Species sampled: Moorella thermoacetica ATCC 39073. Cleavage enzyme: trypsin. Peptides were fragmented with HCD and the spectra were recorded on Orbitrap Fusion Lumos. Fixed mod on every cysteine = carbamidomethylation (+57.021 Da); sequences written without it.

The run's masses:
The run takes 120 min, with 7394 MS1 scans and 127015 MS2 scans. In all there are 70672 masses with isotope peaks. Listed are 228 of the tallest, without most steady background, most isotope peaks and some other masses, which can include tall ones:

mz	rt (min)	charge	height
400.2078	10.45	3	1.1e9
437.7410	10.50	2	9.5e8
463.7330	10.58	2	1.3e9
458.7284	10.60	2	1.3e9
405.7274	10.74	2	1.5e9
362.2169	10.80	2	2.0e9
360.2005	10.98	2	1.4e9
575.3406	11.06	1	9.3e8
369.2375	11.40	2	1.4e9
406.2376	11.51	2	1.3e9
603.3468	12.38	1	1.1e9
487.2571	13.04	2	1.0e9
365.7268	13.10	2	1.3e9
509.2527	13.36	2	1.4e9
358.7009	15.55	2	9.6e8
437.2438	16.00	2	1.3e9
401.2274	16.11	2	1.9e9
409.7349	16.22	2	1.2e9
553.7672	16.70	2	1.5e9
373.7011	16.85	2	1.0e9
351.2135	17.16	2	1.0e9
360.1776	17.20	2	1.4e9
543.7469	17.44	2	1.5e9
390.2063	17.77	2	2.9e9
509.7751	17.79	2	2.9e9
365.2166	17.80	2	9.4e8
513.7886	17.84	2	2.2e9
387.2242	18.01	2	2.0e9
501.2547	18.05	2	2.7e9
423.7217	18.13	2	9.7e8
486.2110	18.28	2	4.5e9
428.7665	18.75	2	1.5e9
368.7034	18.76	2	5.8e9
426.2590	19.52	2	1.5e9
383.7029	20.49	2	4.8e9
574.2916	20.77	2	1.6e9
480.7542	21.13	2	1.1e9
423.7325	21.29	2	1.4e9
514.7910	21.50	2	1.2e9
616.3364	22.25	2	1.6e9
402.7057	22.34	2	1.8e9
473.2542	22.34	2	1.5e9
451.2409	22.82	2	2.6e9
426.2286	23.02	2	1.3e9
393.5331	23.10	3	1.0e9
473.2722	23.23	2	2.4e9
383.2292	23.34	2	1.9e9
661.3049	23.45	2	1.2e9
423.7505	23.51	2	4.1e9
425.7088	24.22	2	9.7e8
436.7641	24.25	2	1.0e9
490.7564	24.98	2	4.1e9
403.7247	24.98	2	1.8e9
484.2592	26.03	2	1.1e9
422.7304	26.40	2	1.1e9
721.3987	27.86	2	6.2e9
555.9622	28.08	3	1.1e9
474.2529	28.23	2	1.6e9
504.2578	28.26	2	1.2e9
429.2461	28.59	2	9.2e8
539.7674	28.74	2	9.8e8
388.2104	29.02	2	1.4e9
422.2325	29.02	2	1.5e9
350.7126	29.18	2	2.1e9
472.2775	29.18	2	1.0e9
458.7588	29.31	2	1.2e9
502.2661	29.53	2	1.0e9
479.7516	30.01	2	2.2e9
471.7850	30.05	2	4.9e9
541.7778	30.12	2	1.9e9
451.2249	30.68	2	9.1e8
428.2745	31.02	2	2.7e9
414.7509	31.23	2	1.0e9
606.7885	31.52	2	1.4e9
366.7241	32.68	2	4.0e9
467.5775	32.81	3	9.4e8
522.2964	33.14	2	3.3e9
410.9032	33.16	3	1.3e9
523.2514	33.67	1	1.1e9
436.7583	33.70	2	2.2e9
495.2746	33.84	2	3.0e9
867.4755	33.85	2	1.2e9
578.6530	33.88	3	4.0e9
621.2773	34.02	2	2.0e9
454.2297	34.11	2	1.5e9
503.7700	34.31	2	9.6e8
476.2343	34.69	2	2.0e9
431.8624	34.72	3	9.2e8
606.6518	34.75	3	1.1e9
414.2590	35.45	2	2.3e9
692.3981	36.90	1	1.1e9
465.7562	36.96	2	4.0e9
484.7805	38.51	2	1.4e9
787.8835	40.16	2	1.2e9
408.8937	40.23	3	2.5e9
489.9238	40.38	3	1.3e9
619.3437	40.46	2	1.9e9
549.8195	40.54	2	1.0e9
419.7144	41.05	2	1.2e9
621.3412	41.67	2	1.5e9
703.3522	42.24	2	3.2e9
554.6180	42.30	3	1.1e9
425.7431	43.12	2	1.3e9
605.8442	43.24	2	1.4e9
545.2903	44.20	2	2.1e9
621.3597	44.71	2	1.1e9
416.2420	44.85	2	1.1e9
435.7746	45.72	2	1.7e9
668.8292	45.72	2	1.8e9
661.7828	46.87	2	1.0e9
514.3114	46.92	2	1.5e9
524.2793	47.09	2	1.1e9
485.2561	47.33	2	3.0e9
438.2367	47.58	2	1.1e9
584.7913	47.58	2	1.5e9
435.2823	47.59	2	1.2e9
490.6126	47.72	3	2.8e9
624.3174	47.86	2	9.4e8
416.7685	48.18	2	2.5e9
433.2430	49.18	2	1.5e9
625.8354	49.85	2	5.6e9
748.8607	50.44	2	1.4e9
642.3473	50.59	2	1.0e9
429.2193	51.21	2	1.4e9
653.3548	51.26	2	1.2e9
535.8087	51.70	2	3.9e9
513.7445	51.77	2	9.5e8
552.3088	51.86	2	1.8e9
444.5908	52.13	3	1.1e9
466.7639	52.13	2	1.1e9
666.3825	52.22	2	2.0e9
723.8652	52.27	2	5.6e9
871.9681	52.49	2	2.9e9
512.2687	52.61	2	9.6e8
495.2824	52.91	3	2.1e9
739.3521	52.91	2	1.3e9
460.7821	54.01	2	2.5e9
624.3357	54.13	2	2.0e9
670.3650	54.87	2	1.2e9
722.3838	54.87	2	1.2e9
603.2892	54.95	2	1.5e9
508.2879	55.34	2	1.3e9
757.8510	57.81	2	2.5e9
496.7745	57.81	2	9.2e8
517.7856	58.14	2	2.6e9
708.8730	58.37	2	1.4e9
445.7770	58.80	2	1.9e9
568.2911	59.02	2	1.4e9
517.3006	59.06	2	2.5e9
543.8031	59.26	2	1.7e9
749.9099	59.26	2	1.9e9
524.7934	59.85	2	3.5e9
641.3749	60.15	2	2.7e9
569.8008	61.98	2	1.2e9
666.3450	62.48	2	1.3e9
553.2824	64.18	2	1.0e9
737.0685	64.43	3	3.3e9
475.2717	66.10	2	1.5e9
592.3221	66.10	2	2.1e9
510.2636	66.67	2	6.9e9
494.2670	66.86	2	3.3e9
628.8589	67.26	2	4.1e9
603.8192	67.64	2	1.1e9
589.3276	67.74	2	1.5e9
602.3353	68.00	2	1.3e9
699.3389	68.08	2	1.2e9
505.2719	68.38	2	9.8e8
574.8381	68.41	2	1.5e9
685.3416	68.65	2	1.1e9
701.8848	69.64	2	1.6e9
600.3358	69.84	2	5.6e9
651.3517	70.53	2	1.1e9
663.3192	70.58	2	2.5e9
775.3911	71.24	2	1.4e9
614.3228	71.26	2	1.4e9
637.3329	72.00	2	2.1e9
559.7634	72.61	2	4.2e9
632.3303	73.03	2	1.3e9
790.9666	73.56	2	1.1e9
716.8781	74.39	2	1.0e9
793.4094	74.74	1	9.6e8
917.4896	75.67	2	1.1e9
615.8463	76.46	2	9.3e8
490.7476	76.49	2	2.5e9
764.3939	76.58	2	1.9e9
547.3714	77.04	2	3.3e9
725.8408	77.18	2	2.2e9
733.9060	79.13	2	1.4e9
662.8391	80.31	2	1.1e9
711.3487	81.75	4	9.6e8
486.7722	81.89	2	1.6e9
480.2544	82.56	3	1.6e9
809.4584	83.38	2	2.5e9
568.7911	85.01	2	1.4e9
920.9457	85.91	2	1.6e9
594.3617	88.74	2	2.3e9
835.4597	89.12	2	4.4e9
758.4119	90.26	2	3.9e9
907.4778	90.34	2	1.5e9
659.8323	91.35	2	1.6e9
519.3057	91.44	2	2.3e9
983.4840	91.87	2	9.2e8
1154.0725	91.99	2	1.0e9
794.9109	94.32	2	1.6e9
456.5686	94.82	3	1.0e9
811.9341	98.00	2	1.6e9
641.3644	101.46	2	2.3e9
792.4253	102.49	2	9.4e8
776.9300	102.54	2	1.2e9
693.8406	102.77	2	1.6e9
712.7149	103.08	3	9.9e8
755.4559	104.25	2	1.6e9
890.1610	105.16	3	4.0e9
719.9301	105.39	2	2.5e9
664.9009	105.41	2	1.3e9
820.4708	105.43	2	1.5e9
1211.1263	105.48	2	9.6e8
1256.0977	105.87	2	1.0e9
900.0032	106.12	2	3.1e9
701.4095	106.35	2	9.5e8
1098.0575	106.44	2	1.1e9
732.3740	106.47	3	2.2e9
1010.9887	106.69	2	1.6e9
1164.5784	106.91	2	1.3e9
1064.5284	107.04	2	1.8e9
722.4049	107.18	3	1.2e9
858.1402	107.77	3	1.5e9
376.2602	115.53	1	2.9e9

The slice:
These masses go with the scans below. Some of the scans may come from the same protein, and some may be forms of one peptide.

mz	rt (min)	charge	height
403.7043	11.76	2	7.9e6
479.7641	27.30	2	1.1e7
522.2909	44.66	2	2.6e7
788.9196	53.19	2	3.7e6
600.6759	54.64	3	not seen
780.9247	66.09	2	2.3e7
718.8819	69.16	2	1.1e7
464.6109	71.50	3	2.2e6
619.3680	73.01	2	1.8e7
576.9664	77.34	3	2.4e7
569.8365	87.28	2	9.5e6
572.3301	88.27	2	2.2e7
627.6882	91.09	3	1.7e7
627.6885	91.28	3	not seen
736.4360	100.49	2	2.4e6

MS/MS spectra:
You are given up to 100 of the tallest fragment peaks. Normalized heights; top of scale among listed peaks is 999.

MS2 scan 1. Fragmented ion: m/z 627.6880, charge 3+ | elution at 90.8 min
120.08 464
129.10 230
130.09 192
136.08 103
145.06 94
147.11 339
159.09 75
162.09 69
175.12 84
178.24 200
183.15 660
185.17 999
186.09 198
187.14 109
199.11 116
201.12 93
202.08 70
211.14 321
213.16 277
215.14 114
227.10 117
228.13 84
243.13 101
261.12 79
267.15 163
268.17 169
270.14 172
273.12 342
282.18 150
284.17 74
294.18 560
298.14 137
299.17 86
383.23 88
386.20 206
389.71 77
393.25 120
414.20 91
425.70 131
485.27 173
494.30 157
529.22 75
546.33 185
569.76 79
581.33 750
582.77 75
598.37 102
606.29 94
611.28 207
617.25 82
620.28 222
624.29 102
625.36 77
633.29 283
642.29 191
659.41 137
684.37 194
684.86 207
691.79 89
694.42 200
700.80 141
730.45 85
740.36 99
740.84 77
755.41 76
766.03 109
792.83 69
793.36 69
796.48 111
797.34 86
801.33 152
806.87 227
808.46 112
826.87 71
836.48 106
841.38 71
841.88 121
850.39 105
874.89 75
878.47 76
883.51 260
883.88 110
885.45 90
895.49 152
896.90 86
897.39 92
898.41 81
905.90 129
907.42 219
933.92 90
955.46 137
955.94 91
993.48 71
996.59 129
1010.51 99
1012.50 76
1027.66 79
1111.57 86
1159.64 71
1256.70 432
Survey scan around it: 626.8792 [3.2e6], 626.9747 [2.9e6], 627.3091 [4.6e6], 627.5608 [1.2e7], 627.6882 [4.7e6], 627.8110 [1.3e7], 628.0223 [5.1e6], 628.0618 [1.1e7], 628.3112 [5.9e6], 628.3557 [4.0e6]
Assignment: PLATLEPYLSHLAAGSIK, near certain, 99%
Peak identities: y_1 147.11 | y_6 546.33 | y_7 659.41 | y_9 883.51 | y_10 996.59 | y_11 1159.64 | y_12 1256.70 | b_2 211.14 | b_3 282.18 | b_4 383.23 | y_1-H2O 129.10 | y_1-NH3 130.09 | y_13-H2O(2+) 684.37 | y_13-NH3(2+) 684.86 | a_2 183.15 | imm Y 136.08

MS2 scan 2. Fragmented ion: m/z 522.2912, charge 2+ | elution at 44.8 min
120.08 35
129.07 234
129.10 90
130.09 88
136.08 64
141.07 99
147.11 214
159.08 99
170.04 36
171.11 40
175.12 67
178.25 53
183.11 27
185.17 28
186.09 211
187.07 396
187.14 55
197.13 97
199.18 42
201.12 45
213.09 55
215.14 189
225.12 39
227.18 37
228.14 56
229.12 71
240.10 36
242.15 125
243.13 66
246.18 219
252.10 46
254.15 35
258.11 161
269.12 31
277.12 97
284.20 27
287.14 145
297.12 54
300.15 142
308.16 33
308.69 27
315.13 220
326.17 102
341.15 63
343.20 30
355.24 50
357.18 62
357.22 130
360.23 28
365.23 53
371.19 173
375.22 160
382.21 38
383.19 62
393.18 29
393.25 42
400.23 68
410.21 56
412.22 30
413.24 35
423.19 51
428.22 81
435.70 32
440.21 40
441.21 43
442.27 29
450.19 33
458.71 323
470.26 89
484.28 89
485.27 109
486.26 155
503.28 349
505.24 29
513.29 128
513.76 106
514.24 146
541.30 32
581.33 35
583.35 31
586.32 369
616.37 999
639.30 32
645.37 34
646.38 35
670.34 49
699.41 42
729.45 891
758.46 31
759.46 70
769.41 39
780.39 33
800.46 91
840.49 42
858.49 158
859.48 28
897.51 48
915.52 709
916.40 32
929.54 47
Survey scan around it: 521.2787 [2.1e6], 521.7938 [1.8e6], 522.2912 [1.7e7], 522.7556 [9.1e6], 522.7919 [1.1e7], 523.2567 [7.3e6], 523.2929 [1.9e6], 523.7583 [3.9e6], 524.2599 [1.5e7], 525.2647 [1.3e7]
Assignment: GAGEILQEVK, near certain, 99%
Peak identities: y_1 147.11 | y_2 246.18 | y_3 375.22 | y_4 503.28 | y_5 616.37 | y_5(2+) 308.69 | y_6 729.45 | y_6(2+) 365.23 | y_7 858.49 | y_8 915.52 | b_2 129.07 | b_3 186.09 | b_4 315.13 | b_5 428.22 | b_6 541.30 | y_1-H2O 129.10 | y_1-NH3 130.09 | y_4-H2O 485.27 | y_4-NH3 486.26 | y_7-H2O 840.49 | y_8-H2O 897.51 | b_4-H2O 297.12 | b_5-H2O 410.21 | b_8-H2O 780.39 | a_4 287.14 | int. GE-CO 159.08 | int. GE 187.07 | int. IL-CO 199.18 | int. EV-CO 201.12 | int. EI-CO 215.14 | int. EI-H2O 225.12 | int. IL 227.18 | int. EV 229.12 | int. QE-H2O 240.10 | int. LQ 242.15 | int. EI 243.13 | int. QE 258.11 | int. GEI 300.15 | int. ILQ 355.24 | int. QEV 357.18 | int. LQE 371.19 | int. GEIL 413.24 | int. LQEV 470.26 | int. EILQ 484.28

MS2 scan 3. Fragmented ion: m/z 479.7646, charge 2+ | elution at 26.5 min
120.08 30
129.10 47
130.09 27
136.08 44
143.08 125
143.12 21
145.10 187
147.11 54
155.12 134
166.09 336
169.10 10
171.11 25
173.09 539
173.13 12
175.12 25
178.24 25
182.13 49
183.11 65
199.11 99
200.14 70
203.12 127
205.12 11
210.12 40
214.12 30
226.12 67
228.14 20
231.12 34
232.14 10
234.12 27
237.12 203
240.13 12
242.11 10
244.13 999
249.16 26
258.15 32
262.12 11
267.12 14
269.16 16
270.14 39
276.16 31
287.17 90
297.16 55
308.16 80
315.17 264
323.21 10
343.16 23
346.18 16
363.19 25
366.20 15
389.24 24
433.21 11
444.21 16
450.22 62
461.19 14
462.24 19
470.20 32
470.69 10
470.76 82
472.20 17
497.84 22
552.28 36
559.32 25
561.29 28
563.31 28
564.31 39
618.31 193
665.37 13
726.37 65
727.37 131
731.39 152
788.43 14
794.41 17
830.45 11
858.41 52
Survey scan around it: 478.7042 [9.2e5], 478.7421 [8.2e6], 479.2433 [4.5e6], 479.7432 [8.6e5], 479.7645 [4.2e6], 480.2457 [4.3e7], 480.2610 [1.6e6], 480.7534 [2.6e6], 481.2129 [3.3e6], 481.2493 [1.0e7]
Assignment: QVIGGDLEK, near certain, 99%
Peak identities: y_1 147.11 | y_2 276.16 | y_3 389.24 | y_5 561.29 | y_6 618.31 | y_7 731.39 | y_7(2+) 366.20 | b_2 228.14 | y_1-H2O 129.10 | y_1-NH3 130.09 | y_2-H2O 258.15 | b_2-H2O 210.12 | b_3-H2O 323.21 | b_6-H2O 552.28 | b_7-H2O 665.37 | b_8-H2O 794.41 | a_2 200.14 | p-H2O(2+) 470.76
Likely interfering peptide: VMYISSEK, charge 2, m/z 478.74; its peaks: b_2 231.12 | y_3 363.19 | y_4 450.22 | y_5 563.31 | y_6 726.37

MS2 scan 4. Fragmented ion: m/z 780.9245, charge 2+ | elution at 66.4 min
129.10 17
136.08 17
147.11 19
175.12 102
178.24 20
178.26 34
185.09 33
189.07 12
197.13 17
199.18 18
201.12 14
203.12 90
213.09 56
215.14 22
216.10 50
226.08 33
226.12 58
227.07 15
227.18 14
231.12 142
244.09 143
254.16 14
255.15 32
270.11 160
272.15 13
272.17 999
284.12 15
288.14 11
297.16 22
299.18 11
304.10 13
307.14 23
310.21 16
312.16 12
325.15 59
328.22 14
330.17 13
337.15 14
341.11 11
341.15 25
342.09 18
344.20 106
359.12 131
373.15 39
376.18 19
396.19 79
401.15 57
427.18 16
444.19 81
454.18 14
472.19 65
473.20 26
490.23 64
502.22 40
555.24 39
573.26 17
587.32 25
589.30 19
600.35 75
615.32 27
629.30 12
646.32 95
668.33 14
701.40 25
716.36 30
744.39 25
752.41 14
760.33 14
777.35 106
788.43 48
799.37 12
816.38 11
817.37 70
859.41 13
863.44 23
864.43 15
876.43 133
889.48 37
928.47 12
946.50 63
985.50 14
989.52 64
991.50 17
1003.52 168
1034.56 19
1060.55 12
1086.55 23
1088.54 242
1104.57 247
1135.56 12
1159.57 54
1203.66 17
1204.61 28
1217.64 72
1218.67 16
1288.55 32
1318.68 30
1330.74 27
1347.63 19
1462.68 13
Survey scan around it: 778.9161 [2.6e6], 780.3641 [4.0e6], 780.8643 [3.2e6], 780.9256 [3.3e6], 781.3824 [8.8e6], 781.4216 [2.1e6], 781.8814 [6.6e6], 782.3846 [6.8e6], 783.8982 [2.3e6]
Assignment: MVLLTGGTSTPSALGR, near certain, 99%
Peak identities: y_1 175.12 | y_6 600.35 | y_7 701.40 | y_8 788.43 | y_9 889.48 | y_10 946.50 | y_11 1003.52 | y_12 1104.57 | y_13 1217.64 | y_14 1330.74 | b_2 231.12 | b_3 344.20 | y_11-H2O 985.50 | y_12-H2O 1086.55 | a_2 203.12 | int. TGG 216.10 | int. LLT-H2O 310.21 | int. LLT 328.22
Likely interfering peptide: NEDITIVMGVNNDK, charge 2, m/z 781.38; its peaks: y_1 147.11 | b_2 244.09 | b_3 359.12 | y_3 376.18 | y_4 490.23 | y_5 589.30 | y_6 646.32 | y_7 777.35 | y_8 876.43 | y_9 989.52 | y_12 1318.68

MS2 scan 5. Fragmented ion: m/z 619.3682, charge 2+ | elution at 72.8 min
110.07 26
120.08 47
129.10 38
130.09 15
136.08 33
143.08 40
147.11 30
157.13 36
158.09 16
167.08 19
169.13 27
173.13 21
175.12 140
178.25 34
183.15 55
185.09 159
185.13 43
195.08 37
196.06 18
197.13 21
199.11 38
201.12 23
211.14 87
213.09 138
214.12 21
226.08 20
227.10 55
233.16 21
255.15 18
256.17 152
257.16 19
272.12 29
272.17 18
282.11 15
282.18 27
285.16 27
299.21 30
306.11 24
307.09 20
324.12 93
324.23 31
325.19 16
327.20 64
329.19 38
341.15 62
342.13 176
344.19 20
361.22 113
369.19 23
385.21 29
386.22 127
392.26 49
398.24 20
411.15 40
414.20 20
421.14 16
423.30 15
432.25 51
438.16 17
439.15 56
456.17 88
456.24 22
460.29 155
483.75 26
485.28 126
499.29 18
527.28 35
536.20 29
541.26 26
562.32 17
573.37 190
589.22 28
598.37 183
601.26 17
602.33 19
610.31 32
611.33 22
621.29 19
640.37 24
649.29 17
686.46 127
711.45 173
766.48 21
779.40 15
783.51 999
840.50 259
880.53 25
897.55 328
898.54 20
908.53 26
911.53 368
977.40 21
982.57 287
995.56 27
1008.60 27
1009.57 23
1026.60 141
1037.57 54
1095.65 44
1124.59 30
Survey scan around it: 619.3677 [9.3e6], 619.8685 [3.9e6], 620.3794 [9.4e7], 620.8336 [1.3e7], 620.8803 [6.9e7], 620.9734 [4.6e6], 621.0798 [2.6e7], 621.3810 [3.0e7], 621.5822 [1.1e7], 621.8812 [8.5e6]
Assignment: AALAAEILVGGPR, near certain, 99%
Peak identities: y_1 175.12 | y_2 272.17 | y_3 329.19 | y_4 386.22 | y_5 485.28 | y_6 598.37 | y_7 711.45 | y_8 840.50 | y_9 911.53 | y_10 982.57 | y_11 1095.65 | b_2 143.08 | b_3 256.17 | b_4 327.20 | b_5 398.24 | b_6 527.28 | b_7 640.37 | y_1-NH3 158.09 | y_2-NH3 255.15 | y_4-NH3 369.19 | a_4 299.21 | int. VGG 214.12 | int. AAE 272.12 | int. LAAE 385.21

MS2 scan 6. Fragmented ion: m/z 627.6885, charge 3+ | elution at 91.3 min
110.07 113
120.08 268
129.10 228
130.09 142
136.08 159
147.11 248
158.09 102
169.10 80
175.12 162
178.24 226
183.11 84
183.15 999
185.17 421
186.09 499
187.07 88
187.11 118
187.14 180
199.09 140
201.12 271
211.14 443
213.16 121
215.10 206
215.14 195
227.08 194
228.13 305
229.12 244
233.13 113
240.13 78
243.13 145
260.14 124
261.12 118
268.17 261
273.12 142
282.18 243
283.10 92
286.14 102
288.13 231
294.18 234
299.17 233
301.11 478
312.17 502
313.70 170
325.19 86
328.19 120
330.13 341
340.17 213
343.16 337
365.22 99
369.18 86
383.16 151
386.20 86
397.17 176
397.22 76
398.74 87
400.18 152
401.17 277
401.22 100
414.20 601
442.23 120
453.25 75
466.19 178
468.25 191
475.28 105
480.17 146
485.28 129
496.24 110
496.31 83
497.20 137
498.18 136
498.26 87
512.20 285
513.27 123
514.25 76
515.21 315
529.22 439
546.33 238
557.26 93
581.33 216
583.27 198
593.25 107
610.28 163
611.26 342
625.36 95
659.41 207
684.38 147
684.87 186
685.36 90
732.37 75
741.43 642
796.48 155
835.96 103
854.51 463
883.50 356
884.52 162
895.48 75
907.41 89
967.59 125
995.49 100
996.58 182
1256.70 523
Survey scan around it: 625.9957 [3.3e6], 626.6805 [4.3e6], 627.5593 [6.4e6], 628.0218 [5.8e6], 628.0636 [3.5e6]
The same precursor as scan 1 and at about the same time. Recurring here: that scan's b_2, b_3, y_1, y_6, y_7, y_9, y_10 and y_12.
Assignment: PLATLEPYLSHLAAGSIK, near certain, 99%
Peak identities: y_1 147.11 | y_5 475.28 | y_6 546.33 | y_7 659.41 | y_8 796.48 | y_8(2+) 398.74 | y_9 883.50 | y_10 996.58 | y_12 1256.70 | y_16(2+) 835.96 | b_2 211.14 | b_3 282.18 | b_5 496.31 | b_6 625.36 | y_1-H2O 129.10 | y_1-NH3 130.09 | y_13-H2O(2+) 684.38 | y_13-NH3(2+) 684.87 | b_4-H2O 365.22 | a_2 183.15 | imm H 110.07 | imm Y 136.08

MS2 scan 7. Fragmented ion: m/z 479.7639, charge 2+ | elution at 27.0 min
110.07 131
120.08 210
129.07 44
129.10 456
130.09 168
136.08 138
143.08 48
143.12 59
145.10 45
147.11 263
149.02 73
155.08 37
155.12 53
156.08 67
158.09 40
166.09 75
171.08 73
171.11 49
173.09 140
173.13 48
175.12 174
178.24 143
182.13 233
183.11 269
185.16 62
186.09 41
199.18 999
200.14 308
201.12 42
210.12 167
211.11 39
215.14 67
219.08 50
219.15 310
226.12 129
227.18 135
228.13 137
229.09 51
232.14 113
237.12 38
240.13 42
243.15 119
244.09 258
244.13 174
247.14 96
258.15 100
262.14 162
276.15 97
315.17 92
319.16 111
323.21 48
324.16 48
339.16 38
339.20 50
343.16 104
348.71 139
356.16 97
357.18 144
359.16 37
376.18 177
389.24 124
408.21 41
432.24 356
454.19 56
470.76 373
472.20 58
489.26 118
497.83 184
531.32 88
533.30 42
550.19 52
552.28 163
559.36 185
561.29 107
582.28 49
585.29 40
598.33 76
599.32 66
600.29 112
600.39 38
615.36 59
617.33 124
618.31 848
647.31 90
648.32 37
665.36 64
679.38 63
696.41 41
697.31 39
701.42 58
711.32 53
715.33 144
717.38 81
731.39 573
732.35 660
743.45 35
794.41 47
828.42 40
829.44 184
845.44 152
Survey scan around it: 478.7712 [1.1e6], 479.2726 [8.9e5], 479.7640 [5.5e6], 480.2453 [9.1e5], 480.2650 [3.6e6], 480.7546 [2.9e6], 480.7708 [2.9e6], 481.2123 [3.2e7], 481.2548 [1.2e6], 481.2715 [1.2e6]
The same precursor as scan 3. Recurring here: scan 3's b_2, y_1, y_2, y_3, y_5, y_6 and y_7.
Assignment: QVIGGDLEK, near certain, 99%
Peak identities: y_1 147.11 | y_2 276.15 | y_3 389.24 | y_5 561.29 | y_6 618.31 | y_7 731.39 | b_2 228.13 | y_1-H2O 129.10 | y_1-NH3 130.09 | y_2-H2O 258.15 | b_2-H2O 210.12 | b_2-NH3 211.11 | b_3-H2O 323.21 | b_6-H2O 552.28 | b_7-H2O 665.36 | b_8-H2O 794.41 | a_2 200.14 | p-H2O(2+) 470.76 | int. IGGD 343.16

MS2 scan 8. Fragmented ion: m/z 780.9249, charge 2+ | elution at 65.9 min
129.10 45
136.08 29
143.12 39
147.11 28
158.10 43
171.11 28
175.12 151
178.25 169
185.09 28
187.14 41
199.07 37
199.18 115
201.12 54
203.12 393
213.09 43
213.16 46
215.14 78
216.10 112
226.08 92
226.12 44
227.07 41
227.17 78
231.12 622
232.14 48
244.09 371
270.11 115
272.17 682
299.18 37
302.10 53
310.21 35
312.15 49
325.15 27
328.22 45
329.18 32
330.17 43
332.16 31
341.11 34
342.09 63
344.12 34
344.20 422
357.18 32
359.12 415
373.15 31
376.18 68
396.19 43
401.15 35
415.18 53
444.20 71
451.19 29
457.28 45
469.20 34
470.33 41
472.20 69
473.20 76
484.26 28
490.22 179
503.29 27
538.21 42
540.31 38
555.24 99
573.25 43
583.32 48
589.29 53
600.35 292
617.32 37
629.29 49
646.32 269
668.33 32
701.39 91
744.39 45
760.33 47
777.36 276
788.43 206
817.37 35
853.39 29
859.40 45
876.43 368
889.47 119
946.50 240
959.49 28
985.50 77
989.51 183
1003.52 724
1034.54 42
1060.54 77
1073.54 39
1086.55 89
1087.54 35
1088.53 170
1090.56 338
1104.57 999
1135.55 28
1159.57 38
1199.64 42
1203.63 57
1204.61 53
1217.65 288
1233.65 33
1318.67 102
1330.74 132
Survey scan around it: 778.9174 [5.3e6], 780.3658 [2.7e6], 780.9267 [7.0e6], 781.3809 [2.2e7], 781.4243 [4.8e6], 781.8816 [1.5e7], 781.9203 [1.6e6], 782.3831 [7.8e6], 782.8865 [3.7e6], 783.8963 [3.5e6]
Same precursor as scan 4 and at about the same time. Recurring here: that scan's y_7, y_8, y_9, y_10, y_11, y_12, y_13 and y_14.
Assignment: MVLLTGGTSTPSALGR, near certain, 99%
Peak identities: y_1 175.12 | y_2 232.14 | y_5 503.29 | y_6 600.35 | y_7 701.39 | y_8 788.43 | y_9 889.47 | y_10 946.50 | y_11 1003.52 | y_12 1104.57 | y_13 1217.65 | y_14 1330.74 | b_2 231.12 | b_3 344.20 | b_4 457.28 | y_6-NH3 583.32 | y_11-H2O 985.50 | y_12-H2O 1086.55 | y_12-NH3 1087.54 | y_13-H2O 1199.64 | a_2 203.12 | int. LG-CO 143.12 | int. LG 171.11 | int. PS 185.09 | int. LT-CO 187.14 | int. LL-CO 199.18 | int. VL 213.16 | int. LT 215.14 | int. TGG 216.10 | int. LL 227.17 | int. LLT-H2O 310.21 | int. LLT 328.22 | int. LTGG 329.18 | int. TPSA 357.18
Likely interfering peptide: NEDITIVMGVNNDK, charge 2, m/z 781.38; its peaks: y_1 147.11 | b_2 244.09 | b_3 359.12 | y_3 376.18 | b_4 472.20 | y_4 490.22 | b_5 573.25 | y_5 589.29 | y_6 646.32 | y_7 777.36 | y_8 876.43 | y_9 989.51 | y_10 1090.56 | y_11 1203.63 | y_12 1318.67

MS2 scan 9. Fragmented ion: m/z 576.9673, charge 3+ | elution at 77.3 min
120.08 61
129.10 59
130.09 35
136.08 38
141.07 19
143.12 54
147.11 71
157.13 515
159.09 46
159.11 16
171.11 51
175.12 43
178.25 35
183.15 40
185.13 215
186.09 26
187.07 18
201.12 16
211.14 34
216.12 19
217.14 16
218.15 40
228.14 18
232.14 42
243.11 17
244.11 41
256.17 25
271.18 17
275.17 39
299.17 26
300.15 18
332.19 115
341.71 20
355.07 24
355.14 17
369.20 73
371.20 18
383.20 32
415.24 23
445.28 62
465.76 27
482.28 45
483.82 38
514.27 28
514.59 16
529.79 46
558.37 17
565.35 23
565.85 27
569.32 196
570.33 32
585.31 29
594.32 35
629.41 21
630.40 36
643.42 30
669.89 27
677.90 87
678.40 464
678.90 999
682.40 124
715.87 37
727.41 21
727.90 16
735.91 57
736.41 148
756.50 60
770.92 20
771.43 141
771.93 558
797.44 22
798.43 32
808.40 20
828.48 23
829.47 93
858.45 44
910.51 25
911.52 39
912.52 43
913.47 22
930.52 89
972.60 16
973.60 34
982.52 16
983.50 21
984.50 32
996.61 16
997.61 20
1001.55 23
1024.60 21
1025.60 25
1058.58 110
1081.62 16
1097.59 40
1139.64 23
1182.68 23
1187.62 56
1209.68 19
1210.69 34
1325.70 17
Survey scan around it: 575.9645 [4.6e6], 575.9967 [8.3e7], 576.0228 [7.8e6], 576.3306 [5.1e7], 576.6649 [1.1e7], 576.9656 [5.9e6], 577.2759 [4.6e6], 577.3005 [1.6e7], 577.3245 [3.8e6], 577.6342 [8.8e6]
Assignment: LGQGWEGATFLSLHGR, near certain, 99%
Peak identities: y_1 175.12 | y_2 232.14 | y_3 369.20 | y_4 482.28 | y_5 569.32 | y_6 682.40 | y_6(2+) 341.71 | y_7 829.47 | y_7(2+) 415.24 | y_8 930.52 | y_8(2+) 465.76 | y_9 1001.55 | y_10 1058.58 | y_10(2+) 529.79 | y_11 1187.62 | y_11(2+) 594.32 | y_13(2+) 715.87 | y_15(2+) 808.40 | b_2 171.11 | b_3 299.17 | y_11-H2O(2+) 585.31 | a_2 143.12 | a_3 271.18 | int. GQG 243.11 | imm F 120.08 | imm W 159.09
Likely interfering peptide: ALADPERPFVAIIGGAK, charge 3, m/z 575.66; its peaks: y_1 147.11 | b_2 185.13 | y_2 218.15 | b_3 256.17 | y_3 275.17 | y_4 332.19 | b_4 371.20 | y_5 445.28

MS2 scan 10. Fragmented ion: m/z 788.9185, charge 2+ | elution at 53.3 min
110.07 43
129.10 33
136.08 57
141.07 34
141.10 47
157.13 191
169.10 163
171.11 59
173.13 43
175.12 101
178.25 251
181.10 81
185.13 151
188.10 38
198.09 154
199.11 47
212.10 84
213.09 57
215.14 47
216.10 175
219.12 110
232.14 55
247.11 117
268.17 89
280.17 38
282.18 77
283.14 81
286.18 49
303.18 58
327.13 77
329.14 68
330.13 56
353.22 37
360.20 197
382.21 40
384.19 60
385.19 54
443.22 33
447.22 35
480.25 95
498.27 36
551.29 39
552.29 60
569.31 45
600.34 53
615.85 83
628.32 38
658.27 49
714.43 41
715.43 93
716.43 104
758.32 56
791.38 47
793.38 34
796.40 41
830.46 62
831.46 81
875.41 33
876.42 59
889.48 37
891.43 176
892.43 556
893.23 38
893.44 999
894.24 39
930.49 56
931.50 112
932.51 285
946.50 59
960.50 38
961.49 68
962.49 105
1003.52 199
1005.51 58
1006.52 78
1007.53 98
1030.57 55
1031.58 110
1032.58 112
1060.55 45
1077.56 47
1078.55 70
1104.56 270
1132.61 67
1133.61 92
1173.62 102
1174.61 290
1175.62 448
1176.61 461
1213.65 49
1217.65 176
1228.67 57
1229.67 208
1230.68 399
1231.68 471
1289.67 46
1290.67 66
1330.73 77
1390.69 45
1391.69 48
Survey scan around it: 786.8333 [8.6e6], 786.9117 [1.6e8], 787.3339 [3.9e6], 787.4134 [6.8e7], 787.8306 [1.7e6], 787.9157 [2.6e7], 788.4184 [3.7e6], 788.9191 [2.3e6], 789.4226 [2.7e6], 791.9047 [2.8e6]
Compared with scan 8, the neutral mass is about 15.99 Da heavier. The peaks in common include that scan's y_2, y_6, y_9, y_10, y_11, y_12, y_13 and y_14. Shifted by that mass: that scan's b_3 to 360.20.
Assignment: M[+15.9949]VLLTGGTSTPSALGR, very likely, 90%
Peak identities: y_1 175.12 | y_2 232.14 | y_6 600.34 | y_9 889.48 | y_10 946.50 | y_11 1003.52 | y_12 1104.56 | y_13 1217.65 | y_14 1330.73 | b_2 247.11 | b_3 360.20 | a_2 219.12

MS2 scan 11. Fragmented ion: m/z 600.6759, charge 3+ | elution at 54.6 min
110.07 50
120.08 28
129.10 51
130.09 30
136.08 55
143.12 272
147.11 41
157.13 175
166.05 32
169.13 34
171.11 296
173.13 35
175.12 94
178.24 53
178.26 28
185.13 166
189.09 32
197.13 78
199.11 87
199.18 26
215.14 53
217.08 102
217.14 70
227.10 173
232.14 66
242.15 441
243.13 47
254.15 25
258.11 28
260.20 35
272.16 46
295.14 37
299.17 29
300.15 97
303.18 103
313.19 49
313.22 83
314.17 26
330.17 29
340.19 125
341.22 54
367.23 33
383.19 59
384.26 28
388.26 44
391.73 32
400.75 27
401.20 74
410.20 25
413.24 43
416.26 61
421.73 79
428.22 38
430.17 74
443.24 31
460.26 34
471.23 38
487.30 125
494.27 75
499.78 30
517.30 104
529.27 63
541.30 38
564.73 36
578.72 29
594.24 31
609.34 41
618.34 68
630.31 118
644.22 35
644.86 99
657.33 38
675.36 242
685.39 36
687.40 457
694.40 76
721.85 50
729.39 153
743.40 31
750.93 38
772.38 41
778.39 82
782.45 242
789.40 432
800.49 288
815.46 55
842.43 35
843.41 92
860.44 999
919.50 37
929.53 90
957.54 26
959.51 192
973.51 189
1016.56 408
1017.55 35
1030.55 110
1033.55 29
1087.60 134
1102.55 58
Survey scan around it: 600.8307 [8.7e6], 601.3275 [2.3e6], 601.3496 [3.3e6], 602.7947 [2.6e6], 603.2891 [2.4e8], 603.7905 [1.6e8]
Assignment: VAELVAAINHPPTAAAVR, near certain, 99%
Peak identities: y_1 175.12 | y_4 416.26 | y_5 487.30 | y_7 685.39 | y_8 782.45 | y_8(2+) 391.73 | y_9 919.50 | y_9(2+) 460.26 | y_10 1033.55 | y_12(2+) 609.34 | y_13(2+) 644.86 | y_14(2+) 694.40 | y_15(2+) 750.93 | y_16(2+) 815.46 | b_2 171.11 | b_3 300.15 | b_4 413.24 | a_2 143.12 | a_3 272.16 | imm H 110.07
Likely interfering peptide: LASELGIEQIK, charge 2, m/z 600.85; its peaks: y_1 147.11 | b_2 185.13 | y_2 260.20 | y_3 388.26 | b_4 401.20 | y_4 517.30 | y_6 687.40 | y_7 800.49 | y_8 929.53 | y_9 1016.56 | y_10 1087.60

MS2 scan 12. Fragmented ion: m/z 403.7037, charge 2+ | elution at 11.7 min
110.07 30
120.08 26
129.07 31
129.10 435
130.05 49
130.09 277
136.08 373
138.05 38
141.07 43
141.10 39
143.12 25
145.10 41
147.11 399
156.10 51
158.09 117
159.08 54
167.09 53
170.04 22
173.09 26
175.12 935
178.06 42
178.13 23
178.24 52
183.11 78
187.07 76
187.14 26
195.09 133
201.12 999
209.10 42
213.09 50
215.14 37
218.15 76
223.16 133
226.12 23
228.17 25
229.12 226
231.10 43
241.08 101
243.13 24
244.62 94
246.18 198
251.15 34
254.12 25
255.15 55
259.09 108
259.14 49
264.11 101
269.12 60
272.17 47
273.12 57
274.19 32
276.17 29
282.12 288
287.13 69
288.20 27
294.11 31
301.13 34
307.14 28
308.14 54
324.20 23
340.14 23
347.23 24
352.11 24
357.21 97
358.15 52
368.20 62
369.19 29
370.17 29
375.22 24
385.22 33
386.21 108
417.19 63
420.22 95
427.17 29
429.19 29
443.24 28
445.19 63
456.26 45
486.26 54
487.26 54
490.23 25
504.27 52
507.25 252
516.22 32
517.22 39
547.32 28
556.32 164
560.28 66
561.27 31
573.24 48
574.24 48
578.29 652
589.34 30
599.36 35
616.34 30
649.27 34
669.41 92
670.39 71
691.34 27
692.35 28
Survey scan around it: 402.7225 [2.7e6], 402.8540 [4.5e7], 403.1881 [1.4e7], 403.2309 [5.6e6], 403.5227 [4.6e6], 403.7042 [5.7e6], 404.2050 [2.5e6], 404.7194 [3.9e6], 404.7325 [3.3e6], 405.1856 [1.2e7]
Assignment: DIASGSTR, likely, 80%
Peak identities: y_1 175.12 | y_2 276.17 | y_4 420.22 | y_5 507.25 | y_6 578.29 | b_2 229.12 | y_1-NH3 158.09 | y_2-NH3 259.14 | y_5-NH3 490.23 | y_6-H2O 560.28 | y_6-NH3 561.27 | a_2 201.12
Likely interfering peptide: SGHYAGEEEVK, charge 3, m/z 402.52; its peaks: y_1 147.11 | y_2 246.18 | b_3 282.12 | y_3 375.22 | b_4 445.19 | b_5 516.22 | b_6 573.24

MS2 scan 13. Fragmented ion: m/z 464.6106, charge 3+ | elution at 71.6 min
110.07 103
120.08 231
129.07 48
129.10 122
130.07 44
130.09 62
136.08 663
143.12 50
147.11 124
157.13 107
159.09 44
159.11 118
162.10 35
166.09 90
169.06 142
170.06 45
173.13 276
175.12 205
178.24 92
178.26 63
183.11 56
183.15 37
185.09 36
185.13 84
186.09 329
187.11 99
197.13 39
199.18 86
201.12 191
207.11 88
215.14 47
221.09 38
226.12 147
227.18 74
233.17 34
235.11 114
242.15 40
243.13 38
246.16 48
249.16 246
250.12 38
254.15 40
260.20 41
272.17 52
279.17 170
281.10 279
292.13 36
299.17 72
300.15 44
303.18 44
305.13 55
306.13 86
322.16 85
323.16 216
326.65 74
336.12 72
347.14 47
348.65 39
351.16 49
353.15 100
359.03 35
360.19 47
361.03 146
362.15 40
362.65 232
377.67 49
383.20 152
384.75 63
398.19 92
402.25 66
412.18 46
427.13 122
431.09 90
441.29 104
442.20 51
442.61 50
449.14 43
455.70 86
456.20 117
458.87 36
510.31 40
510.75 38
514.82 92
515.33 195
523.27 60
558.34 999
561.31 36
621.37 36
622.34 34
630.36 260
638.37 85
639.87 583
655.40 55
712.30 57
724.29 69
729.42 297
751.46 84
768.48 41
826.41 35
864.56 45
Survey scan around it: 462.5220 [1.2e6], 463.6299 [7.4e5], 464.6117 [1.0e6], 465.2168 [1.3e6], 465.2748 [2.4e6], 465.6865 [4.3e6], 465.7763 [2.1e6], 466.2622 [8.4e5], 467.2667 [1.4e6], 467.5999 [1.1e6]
Assignment: IYSFLLQVRPR, near certain, 99%
Peak identities: y_1 175.12 | y_2 272.17 | y_5 655.40 | y_6 768.48 | y_6(2+) 384.75 | y_7(2+) 441.29 | y_8(2+) 514.82 | y_9(2+) 558.34 | y_10(2+) 639.87 | y_4-NH3 510.31 | y_5-NH3 638.37 | y_6-NH3 751.46 | a_2 249.16 | imm F 120.08 | imm Y 136.08

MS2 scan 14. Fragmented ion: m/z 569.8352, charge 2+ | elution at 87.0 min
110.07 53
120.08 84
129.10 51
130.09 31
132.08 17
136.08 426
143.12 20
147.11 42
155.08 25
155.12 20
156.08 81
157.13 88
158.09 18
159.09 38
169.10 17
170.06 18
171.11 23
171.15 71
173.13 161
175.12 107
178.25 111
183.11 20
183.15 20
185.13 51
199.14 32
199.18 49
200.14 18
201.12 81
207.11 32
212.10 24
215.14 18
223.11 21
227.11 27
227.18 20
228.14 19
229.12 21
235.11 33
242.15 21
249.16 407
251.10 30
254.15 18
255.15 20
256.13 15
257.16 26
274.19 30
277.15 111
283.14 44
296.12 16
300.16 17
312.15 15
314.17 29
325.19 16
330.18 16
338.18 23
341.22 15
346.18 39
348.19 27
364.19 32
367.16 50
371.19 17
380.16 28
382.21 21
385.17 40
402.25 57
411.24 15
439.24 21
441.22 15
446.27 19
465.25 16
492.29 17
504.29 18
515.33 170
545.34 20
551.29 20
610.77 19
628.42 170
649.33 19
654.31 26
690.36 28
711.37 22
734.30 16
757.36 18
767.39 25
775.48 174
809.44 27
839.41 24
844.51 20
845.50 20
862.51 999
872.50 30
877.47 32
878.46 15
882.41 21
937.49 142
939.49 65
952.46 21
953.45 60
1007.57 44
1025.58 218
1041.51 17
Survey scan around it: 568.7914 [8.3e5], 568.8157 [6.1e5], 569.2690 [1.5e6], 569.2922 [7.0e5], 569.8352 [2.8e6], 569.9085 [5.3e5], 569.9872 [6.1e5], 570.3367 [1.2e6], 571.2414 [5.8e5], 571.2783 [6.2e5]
Against scan 13, the neutral mass is about 253.15 Da lighter. Shared peaks include scan 13's y_1. Moved by the same mass: scan 13's y_5 to 402.25 (y_3 here), y_6 to 515.33 (y_4 here).
Assignment: IYSFLLQVR, near certain, 99%
Peak identities: y_1 175.12 | y_2 274.19 | y_3 402.25 | y_4 515.33 | y_5 628.42 | y_6 775.48 | y_7 862.51 | y_8 1025.58 | b_2 277.15 | b_3 364.19 | y_1-NH3 158.09 | y_2-NH3 257.16 | y_7-H2O 844.51 | y_7-NH3 845.50 | y_8-H2O 1007.57 | y_8-H2O(2+) 504.29 | b_3-H2O 346.18 | a_2 249.16 | int. LL-CO 199.18 | int. QV-CO 200.14 | int. SF-CO 207.11 | int. YS-CO 223.11 | int. LL 227.18 | int. QV 228.14 | int. SF 235.11 | int. LQ 242.15 | int. YS 251.10 | int. LQV 341.22 | int. SFL 348.19 | imm F 120.08 | imm Y 136.08

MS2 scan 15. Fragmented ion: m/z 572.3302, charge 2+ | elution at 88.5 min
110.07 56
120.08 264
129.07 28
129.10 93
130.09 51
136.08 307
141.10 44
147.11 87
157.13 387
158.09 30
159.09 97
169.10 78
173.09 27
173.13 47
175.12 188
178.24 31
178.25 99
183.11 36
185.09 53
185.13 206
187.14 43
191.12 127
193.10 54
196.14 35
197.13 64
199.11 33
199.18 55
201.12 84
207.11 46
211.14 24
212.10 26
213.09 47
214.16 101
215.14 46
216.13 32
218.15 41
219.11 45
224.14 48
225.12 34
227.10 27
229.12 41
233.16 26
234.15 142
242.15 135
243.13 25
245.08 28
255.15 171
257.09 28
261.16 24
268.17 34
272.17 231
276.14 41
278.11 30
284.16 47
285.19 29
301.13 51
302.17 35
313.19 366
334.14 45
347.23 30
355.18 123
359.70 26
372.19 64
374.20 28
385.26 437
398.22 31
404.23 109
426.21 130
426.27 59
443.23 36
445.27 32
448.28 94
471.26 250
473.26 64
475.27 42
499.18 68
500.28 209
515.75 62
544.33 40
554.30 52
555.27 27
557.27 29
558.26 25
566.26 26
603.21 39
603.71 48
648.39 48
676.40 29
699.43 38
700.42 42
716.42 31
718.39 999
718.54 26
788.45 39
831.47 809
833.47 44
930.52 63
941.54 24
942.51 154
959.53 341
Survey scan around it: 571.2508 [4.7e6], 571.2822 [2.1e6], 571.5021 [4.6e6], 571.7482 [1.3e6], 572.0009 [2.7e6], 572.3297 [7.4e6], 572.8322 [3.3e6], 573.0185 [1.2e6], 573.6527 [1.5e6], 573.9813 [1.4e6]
Assignment: ALQLFADLPR, near certain, 99%
Peak identities: y_1 175.12 | y_2 272.17 | y_3 385.26 | y_4 500.28 | y_6 718.39 | y_6(2+) 359.70 | y_7 831.47 | y_8 959.53 | b_2 185.13 | b_3 313.19 | b_4 426.27 | y_1-NH3 158.09 | y_2-NH3 255.15 | y_5-NH3 554.30 | y_8-NH3 942.51 | y_8-H2O(2+) 471.26 | a_2 157.13 | a_3 285.19 | int. FA-CO 191.12 | int. DL-CO 201.12 | int. LP 211.14 | int. LQ-CO 214.16 | int. FA 219.11 | int. DL 229.12 | int. LF-CO 233.16 | int. LQ 242.15 | int. LF 261.16 | int. FAD 334.14 | imm F 120.08

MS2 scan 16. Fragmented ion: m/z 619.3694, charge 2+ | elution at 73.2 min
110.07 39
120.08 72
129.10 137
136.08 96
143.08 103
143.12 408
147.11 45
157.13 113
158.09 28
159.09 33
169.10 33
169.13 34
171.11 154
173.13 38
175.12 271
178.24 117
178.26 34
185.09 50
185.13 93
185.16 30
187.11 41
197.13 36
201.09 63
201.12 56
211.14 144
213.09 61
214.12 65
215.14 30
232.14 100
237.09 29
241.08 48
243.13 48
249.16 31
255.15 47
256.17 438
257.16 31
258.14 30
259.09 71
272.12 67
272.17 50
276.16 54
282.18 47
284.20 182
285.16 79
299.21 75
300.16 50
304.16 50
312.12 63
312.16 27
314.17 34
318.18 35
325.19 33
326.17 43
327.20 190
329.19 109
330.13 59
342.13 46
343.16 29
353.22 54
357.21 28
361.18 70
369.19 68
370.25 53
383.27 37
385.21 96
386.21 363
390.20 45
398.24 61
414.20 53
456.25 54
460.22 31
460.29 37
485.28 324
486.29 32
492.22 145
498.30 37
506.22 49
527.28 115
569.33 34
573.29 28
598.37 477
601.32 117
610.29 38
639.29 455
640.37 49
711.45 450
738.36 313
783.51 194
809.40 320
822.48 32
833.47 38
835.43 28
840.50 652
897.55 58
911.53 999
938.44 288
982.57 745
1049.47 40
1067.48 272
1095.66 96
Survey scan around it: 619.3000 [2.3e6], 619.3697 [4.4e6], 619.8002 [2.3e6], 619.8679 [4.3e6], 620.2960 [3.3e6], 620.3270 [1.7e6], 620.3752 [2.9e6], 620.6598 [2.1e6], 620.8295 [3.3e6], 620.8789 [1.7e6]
The same precursor as scan 5 and at about the same time. Shared peaks include scan 5's y_4, y_5, y_6, y_7, y_8, y_9, y_10 and y_11.
Assignment: AALAAEILVGGPR, near certain, 99%
Peak identities: y_1 175.12 | y_2 272.17 | y_3 329.19 | y_4 386.21 | y_5 485.28 | y_6 598.37 | y_7 711.45 | y_8 840.50 | y_9 911.53 | y_10 982.57 | y_11 1095.66 | b_2 143.08 | b_3 256.17 | b_4 327.20 | b_5 398.24 | b_6 527.28 | b_7 640.37 | y_1-NH3 158.09 | y_2-NH3 255.15 | y_3-NH3 312.16 | y_4-NH3 369.19 | y_8-H2O 822.48 | a_4 299.21 | a_5 370.25 | int. AL-CO 157.13 | int. AL 185.13 | int. AE 201.09 | int. VGG 214.12 | int. EI-CO 215.14 | int. EI 243.13 | int. AAE 272.12 | int. AEI 314.17 | int. ILVG 383.27 | int. LAAE 385.21

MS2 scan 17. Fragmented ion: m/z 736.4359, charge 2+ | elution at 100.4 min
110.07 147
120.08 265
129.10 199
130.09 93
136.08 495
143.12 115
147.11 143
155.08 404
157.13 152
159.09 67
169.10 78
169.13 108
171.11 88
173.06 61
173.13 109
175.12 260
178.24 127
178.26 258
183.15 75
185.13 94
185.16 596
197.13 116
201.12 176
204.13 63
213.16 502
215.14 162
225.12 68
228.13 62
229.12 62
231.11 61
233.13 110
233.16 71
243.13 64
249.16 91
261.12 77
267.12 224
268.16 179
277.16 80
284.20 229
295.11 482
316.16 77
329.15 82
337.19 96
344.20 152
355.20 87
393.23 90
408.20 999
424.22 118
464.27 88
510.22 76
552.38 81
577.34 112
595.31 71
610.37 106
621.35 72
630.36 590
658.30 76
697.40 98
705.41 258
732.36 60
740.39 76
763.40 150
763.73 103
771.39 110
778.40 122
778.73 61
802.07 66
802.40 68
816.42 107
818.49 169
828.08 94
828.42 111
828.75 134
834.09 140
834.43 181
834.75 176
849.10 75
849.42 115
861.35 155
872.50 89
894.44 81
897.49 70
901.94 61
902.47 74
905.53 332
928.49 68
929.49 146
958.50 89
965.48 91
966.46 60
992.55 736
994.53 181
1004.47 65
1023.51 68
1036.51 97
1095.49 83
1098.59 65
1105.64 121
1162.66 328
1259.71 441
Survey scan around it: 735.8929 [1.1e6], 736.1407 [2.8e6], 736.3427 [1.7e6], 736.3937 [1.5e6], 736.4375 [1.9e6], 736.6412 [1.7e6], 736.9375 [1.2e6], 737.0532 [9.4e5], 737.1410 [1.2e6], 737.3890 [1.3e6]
Assignment: VIPGISSIQLAFAR, near certain, 99%
Peak identities: y_1 175.12 | y_3 393.23 | y_4 464.27 | y_5 577.34 | y_6 705.41 | y_7 818.49 | y_8 905.53 | y_9 992.55 | y_10 1105.64 | y_11 1162.66 | y_12 1259.71 | y_12(2+) 630.36 | b_2 213.16 | y_12-H2O(2+) 621.35 | a_2 185.16 | int. IPG 268.16 | int. PGIS 355.20 | imm F 120.08

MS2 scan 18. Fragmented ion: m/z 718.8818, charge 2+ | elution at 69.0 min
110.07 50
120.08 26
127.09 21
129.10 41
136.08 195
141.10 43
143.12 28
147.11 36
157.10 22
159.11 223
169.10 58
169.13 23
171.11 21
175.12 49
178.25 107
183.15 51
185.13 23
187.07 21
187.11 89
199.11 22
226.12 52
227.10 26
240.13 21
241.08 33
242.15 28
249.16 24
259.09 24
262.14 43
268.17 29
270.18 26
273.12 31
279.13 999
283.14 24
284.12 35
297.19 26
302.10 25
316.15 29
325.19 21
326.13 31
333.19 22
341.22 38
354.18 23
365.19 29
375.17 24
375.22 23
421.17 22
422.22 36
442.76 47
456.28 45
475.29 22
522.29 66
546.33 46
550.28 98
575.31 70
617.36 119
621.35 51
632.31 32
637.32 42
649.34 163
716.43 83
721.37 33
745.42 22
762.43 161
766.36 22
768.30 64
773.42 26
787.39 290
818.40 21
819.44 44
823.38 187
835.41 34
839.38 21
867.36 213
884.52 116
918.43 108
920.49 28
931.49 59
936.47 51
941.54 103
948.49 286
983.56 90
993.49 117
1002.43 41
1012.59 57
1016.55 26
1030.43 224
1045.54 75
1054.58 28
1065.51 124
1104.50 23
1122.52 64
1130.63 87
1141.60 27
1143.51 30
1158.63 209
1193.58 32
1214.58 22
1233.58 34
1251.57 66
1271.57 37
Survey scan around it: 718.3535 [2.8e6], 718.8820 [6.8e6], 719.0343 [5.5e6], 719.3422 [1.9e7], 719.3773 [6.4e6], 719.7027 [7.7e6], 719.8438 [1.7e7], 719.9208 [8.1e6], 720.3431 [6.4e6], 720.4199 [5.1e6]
Assignment: LNHGQVLGEPIPY, near certain, 99%
Peak identities: y_2 279.13 | b_3 365.19 | b_4 422.22 | b_5 550.28 | b_6 649.34 | b_7 762.43 | b_8 819.44 | b_9 948.49 | b_10 1045.54 | b_11 1158.63 | b_6-NH3 632.31 | b_11-NH3 1141.60 | a_6 621.35 | a_9 920.49 | a_11 1130.63 | int. VLG 270.18 | int. GEP 284.12 | int. QVL 341.22 | imm H 110.07 | imm Y 136.08

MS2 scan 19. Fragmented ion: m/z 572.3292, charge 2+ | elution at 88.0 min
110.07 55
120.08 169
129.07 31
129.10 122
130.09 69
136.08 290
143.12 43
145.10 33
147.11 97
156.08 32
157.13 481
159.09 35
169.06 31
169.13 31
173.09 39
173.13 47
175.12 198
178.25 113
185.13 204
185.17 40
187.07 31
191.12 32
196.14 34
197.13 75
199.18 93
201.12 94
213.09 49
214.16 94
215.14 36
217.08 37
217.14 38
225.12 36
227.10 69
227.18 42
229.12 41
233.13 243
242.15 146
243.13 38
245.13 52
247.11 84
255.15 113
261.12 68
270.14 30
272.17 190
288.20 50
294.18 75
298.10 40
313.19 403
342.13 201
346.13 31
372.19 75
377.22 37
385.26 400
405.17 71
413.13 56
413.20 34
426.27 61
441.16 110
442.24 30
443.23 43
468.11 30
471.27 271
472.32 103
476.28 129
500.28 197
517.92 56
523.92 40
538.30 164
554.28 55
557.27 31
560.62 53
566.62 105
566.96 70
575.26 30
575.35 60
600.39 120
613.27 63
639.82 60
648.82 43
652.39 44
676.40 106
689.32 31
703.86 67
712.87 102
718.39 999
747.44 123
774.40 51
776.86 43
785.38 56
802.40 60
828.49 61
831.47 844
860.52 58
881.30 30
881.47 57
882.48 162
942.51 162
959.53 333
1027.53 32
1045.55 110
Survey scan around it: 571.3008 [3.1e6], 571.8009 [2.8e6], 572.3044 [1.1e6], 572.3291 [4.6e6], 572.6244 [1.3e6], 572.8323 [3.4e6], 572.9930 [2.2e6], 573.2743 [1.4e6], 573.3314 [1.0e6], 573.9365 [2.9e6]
Same precursor as scan 15. Recurring here: scan 15's b_4, y_1, y_2, y_3, y_4, y_6, y_7 and y_8.
Assignment: ALQLFADLPR, near certain, 99%
Peak identities: y_1 175.12 | y_2 272.17 | y_3 385.26 | y_4 500.28 | y_6 718.39 | y_7 831.47 | y_8 959.53 | b_2 185.13 | b_3 313.19 | b_4 426.27 | y_2-NH3 255.15 | y_8-NH3 942.51 | y_8-H2O(2+) 471.27 | a_2 157.13 | int. AD 187.07 | int. DL-CO 201.12 | int. LQ-CO 214.16 | int. DL 229.12 | int. LQ 242.15 | imm F 120.08
Likely interfering peptide: ILSEPDTVIATVVTTR, charge 3, m/z 572.33; its peaks: b_2 227.18 | y_3 377.22 | y_4 476.28 | y_5 575.35 | y_6 676.40 | y_7 747.44 | y_8 860.52

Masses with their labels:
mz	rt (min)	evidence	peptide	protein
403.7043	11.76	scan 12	DIASGSTR (uncertain)	hemC, if the peptide is right
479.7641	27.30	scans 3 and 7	QVIGGDLEK	Precorrin-6Y C5,15-methyltransferase (Decarboxylating) (Q2RJI6)
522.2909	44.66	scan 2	GAGEILQEVK	hemC
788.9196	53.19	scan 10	M[+15.9949]VLLTGGTSTPSALGR	Precorrin-6Y C5,15-methyltransferase (Decarboxylating) (Q2RJI6)
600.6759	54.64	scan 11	VAELVAAINHPPTAAAVR	hemC
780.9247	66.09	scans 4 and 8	MVLLTGGTSTPSALGR	Precorrin-6Y C5,15-methyltransferase (Decarboxylating) (Q2RJI6)
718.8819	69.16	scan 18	LNHGQVLGEPIPY	hemC
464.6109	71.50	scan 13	IYSFLLQVRPR	Precorrin-6Y C5,15-methyltransferase (Decarboxylating) (Q2RJI6)
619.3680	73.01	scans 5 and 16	AALAAEILVGGPR	Precorrin-6Y C5,15-methyltransferase (Decarboxylating) (Q2RJI6)
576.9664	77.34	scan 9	LGQGWEGATFLSLHGR	Precorrin-6Y C5,15-methyltransferase (Decarboxylating) (Q2RJI6)
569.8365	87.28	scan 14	IYSFLLQVR	Precorrin-6Y C5,15-methyltransferase (Decarboxylating) (Q2RJI6)
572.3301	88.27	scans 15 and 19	ALQLFADLPR	Precorrin-6Y C5,15-methyltransferase (Decarboxylating) (Q2RJI6)
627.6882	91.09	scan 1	PLATLEPYLSHLAAGSIK	Precorrin-6Y C5,15-methyltransferase (Decarboxylating) (Q2RJI6)
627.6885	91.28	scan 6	PLATLEPYLSHLAAGSIK	Precorrin-6Y C5,15-methyltransferase (Decarboxylating) (Q2RJI6)
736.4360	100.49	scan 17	VIPGISSIQLAFAR	Precorrin-6Y C5,15-methyltransferase (Decarboxylating) (Q2RJI6)

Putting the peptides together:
- Scans 1, 3, 4, 5, 6, 7, 8, 9, 10, 13, 14, 15, 16, 17 and 19: 9 peptides of Precorrin-6Y C5,15-methyltransferase (Decarboxylating) (Moth_1089, Q2RJI6). These scans cover residues 28-50, 53-72 and 102-165 of its 216 residues.
- Scans 2, 11 and 18: 3 peptides of Porphobilinogen deaminase (hemC, Q2RJ26). These scans cover residues 175-187, 210-227 and 296-305 of its 313 residues. Scan 12 may belong here too.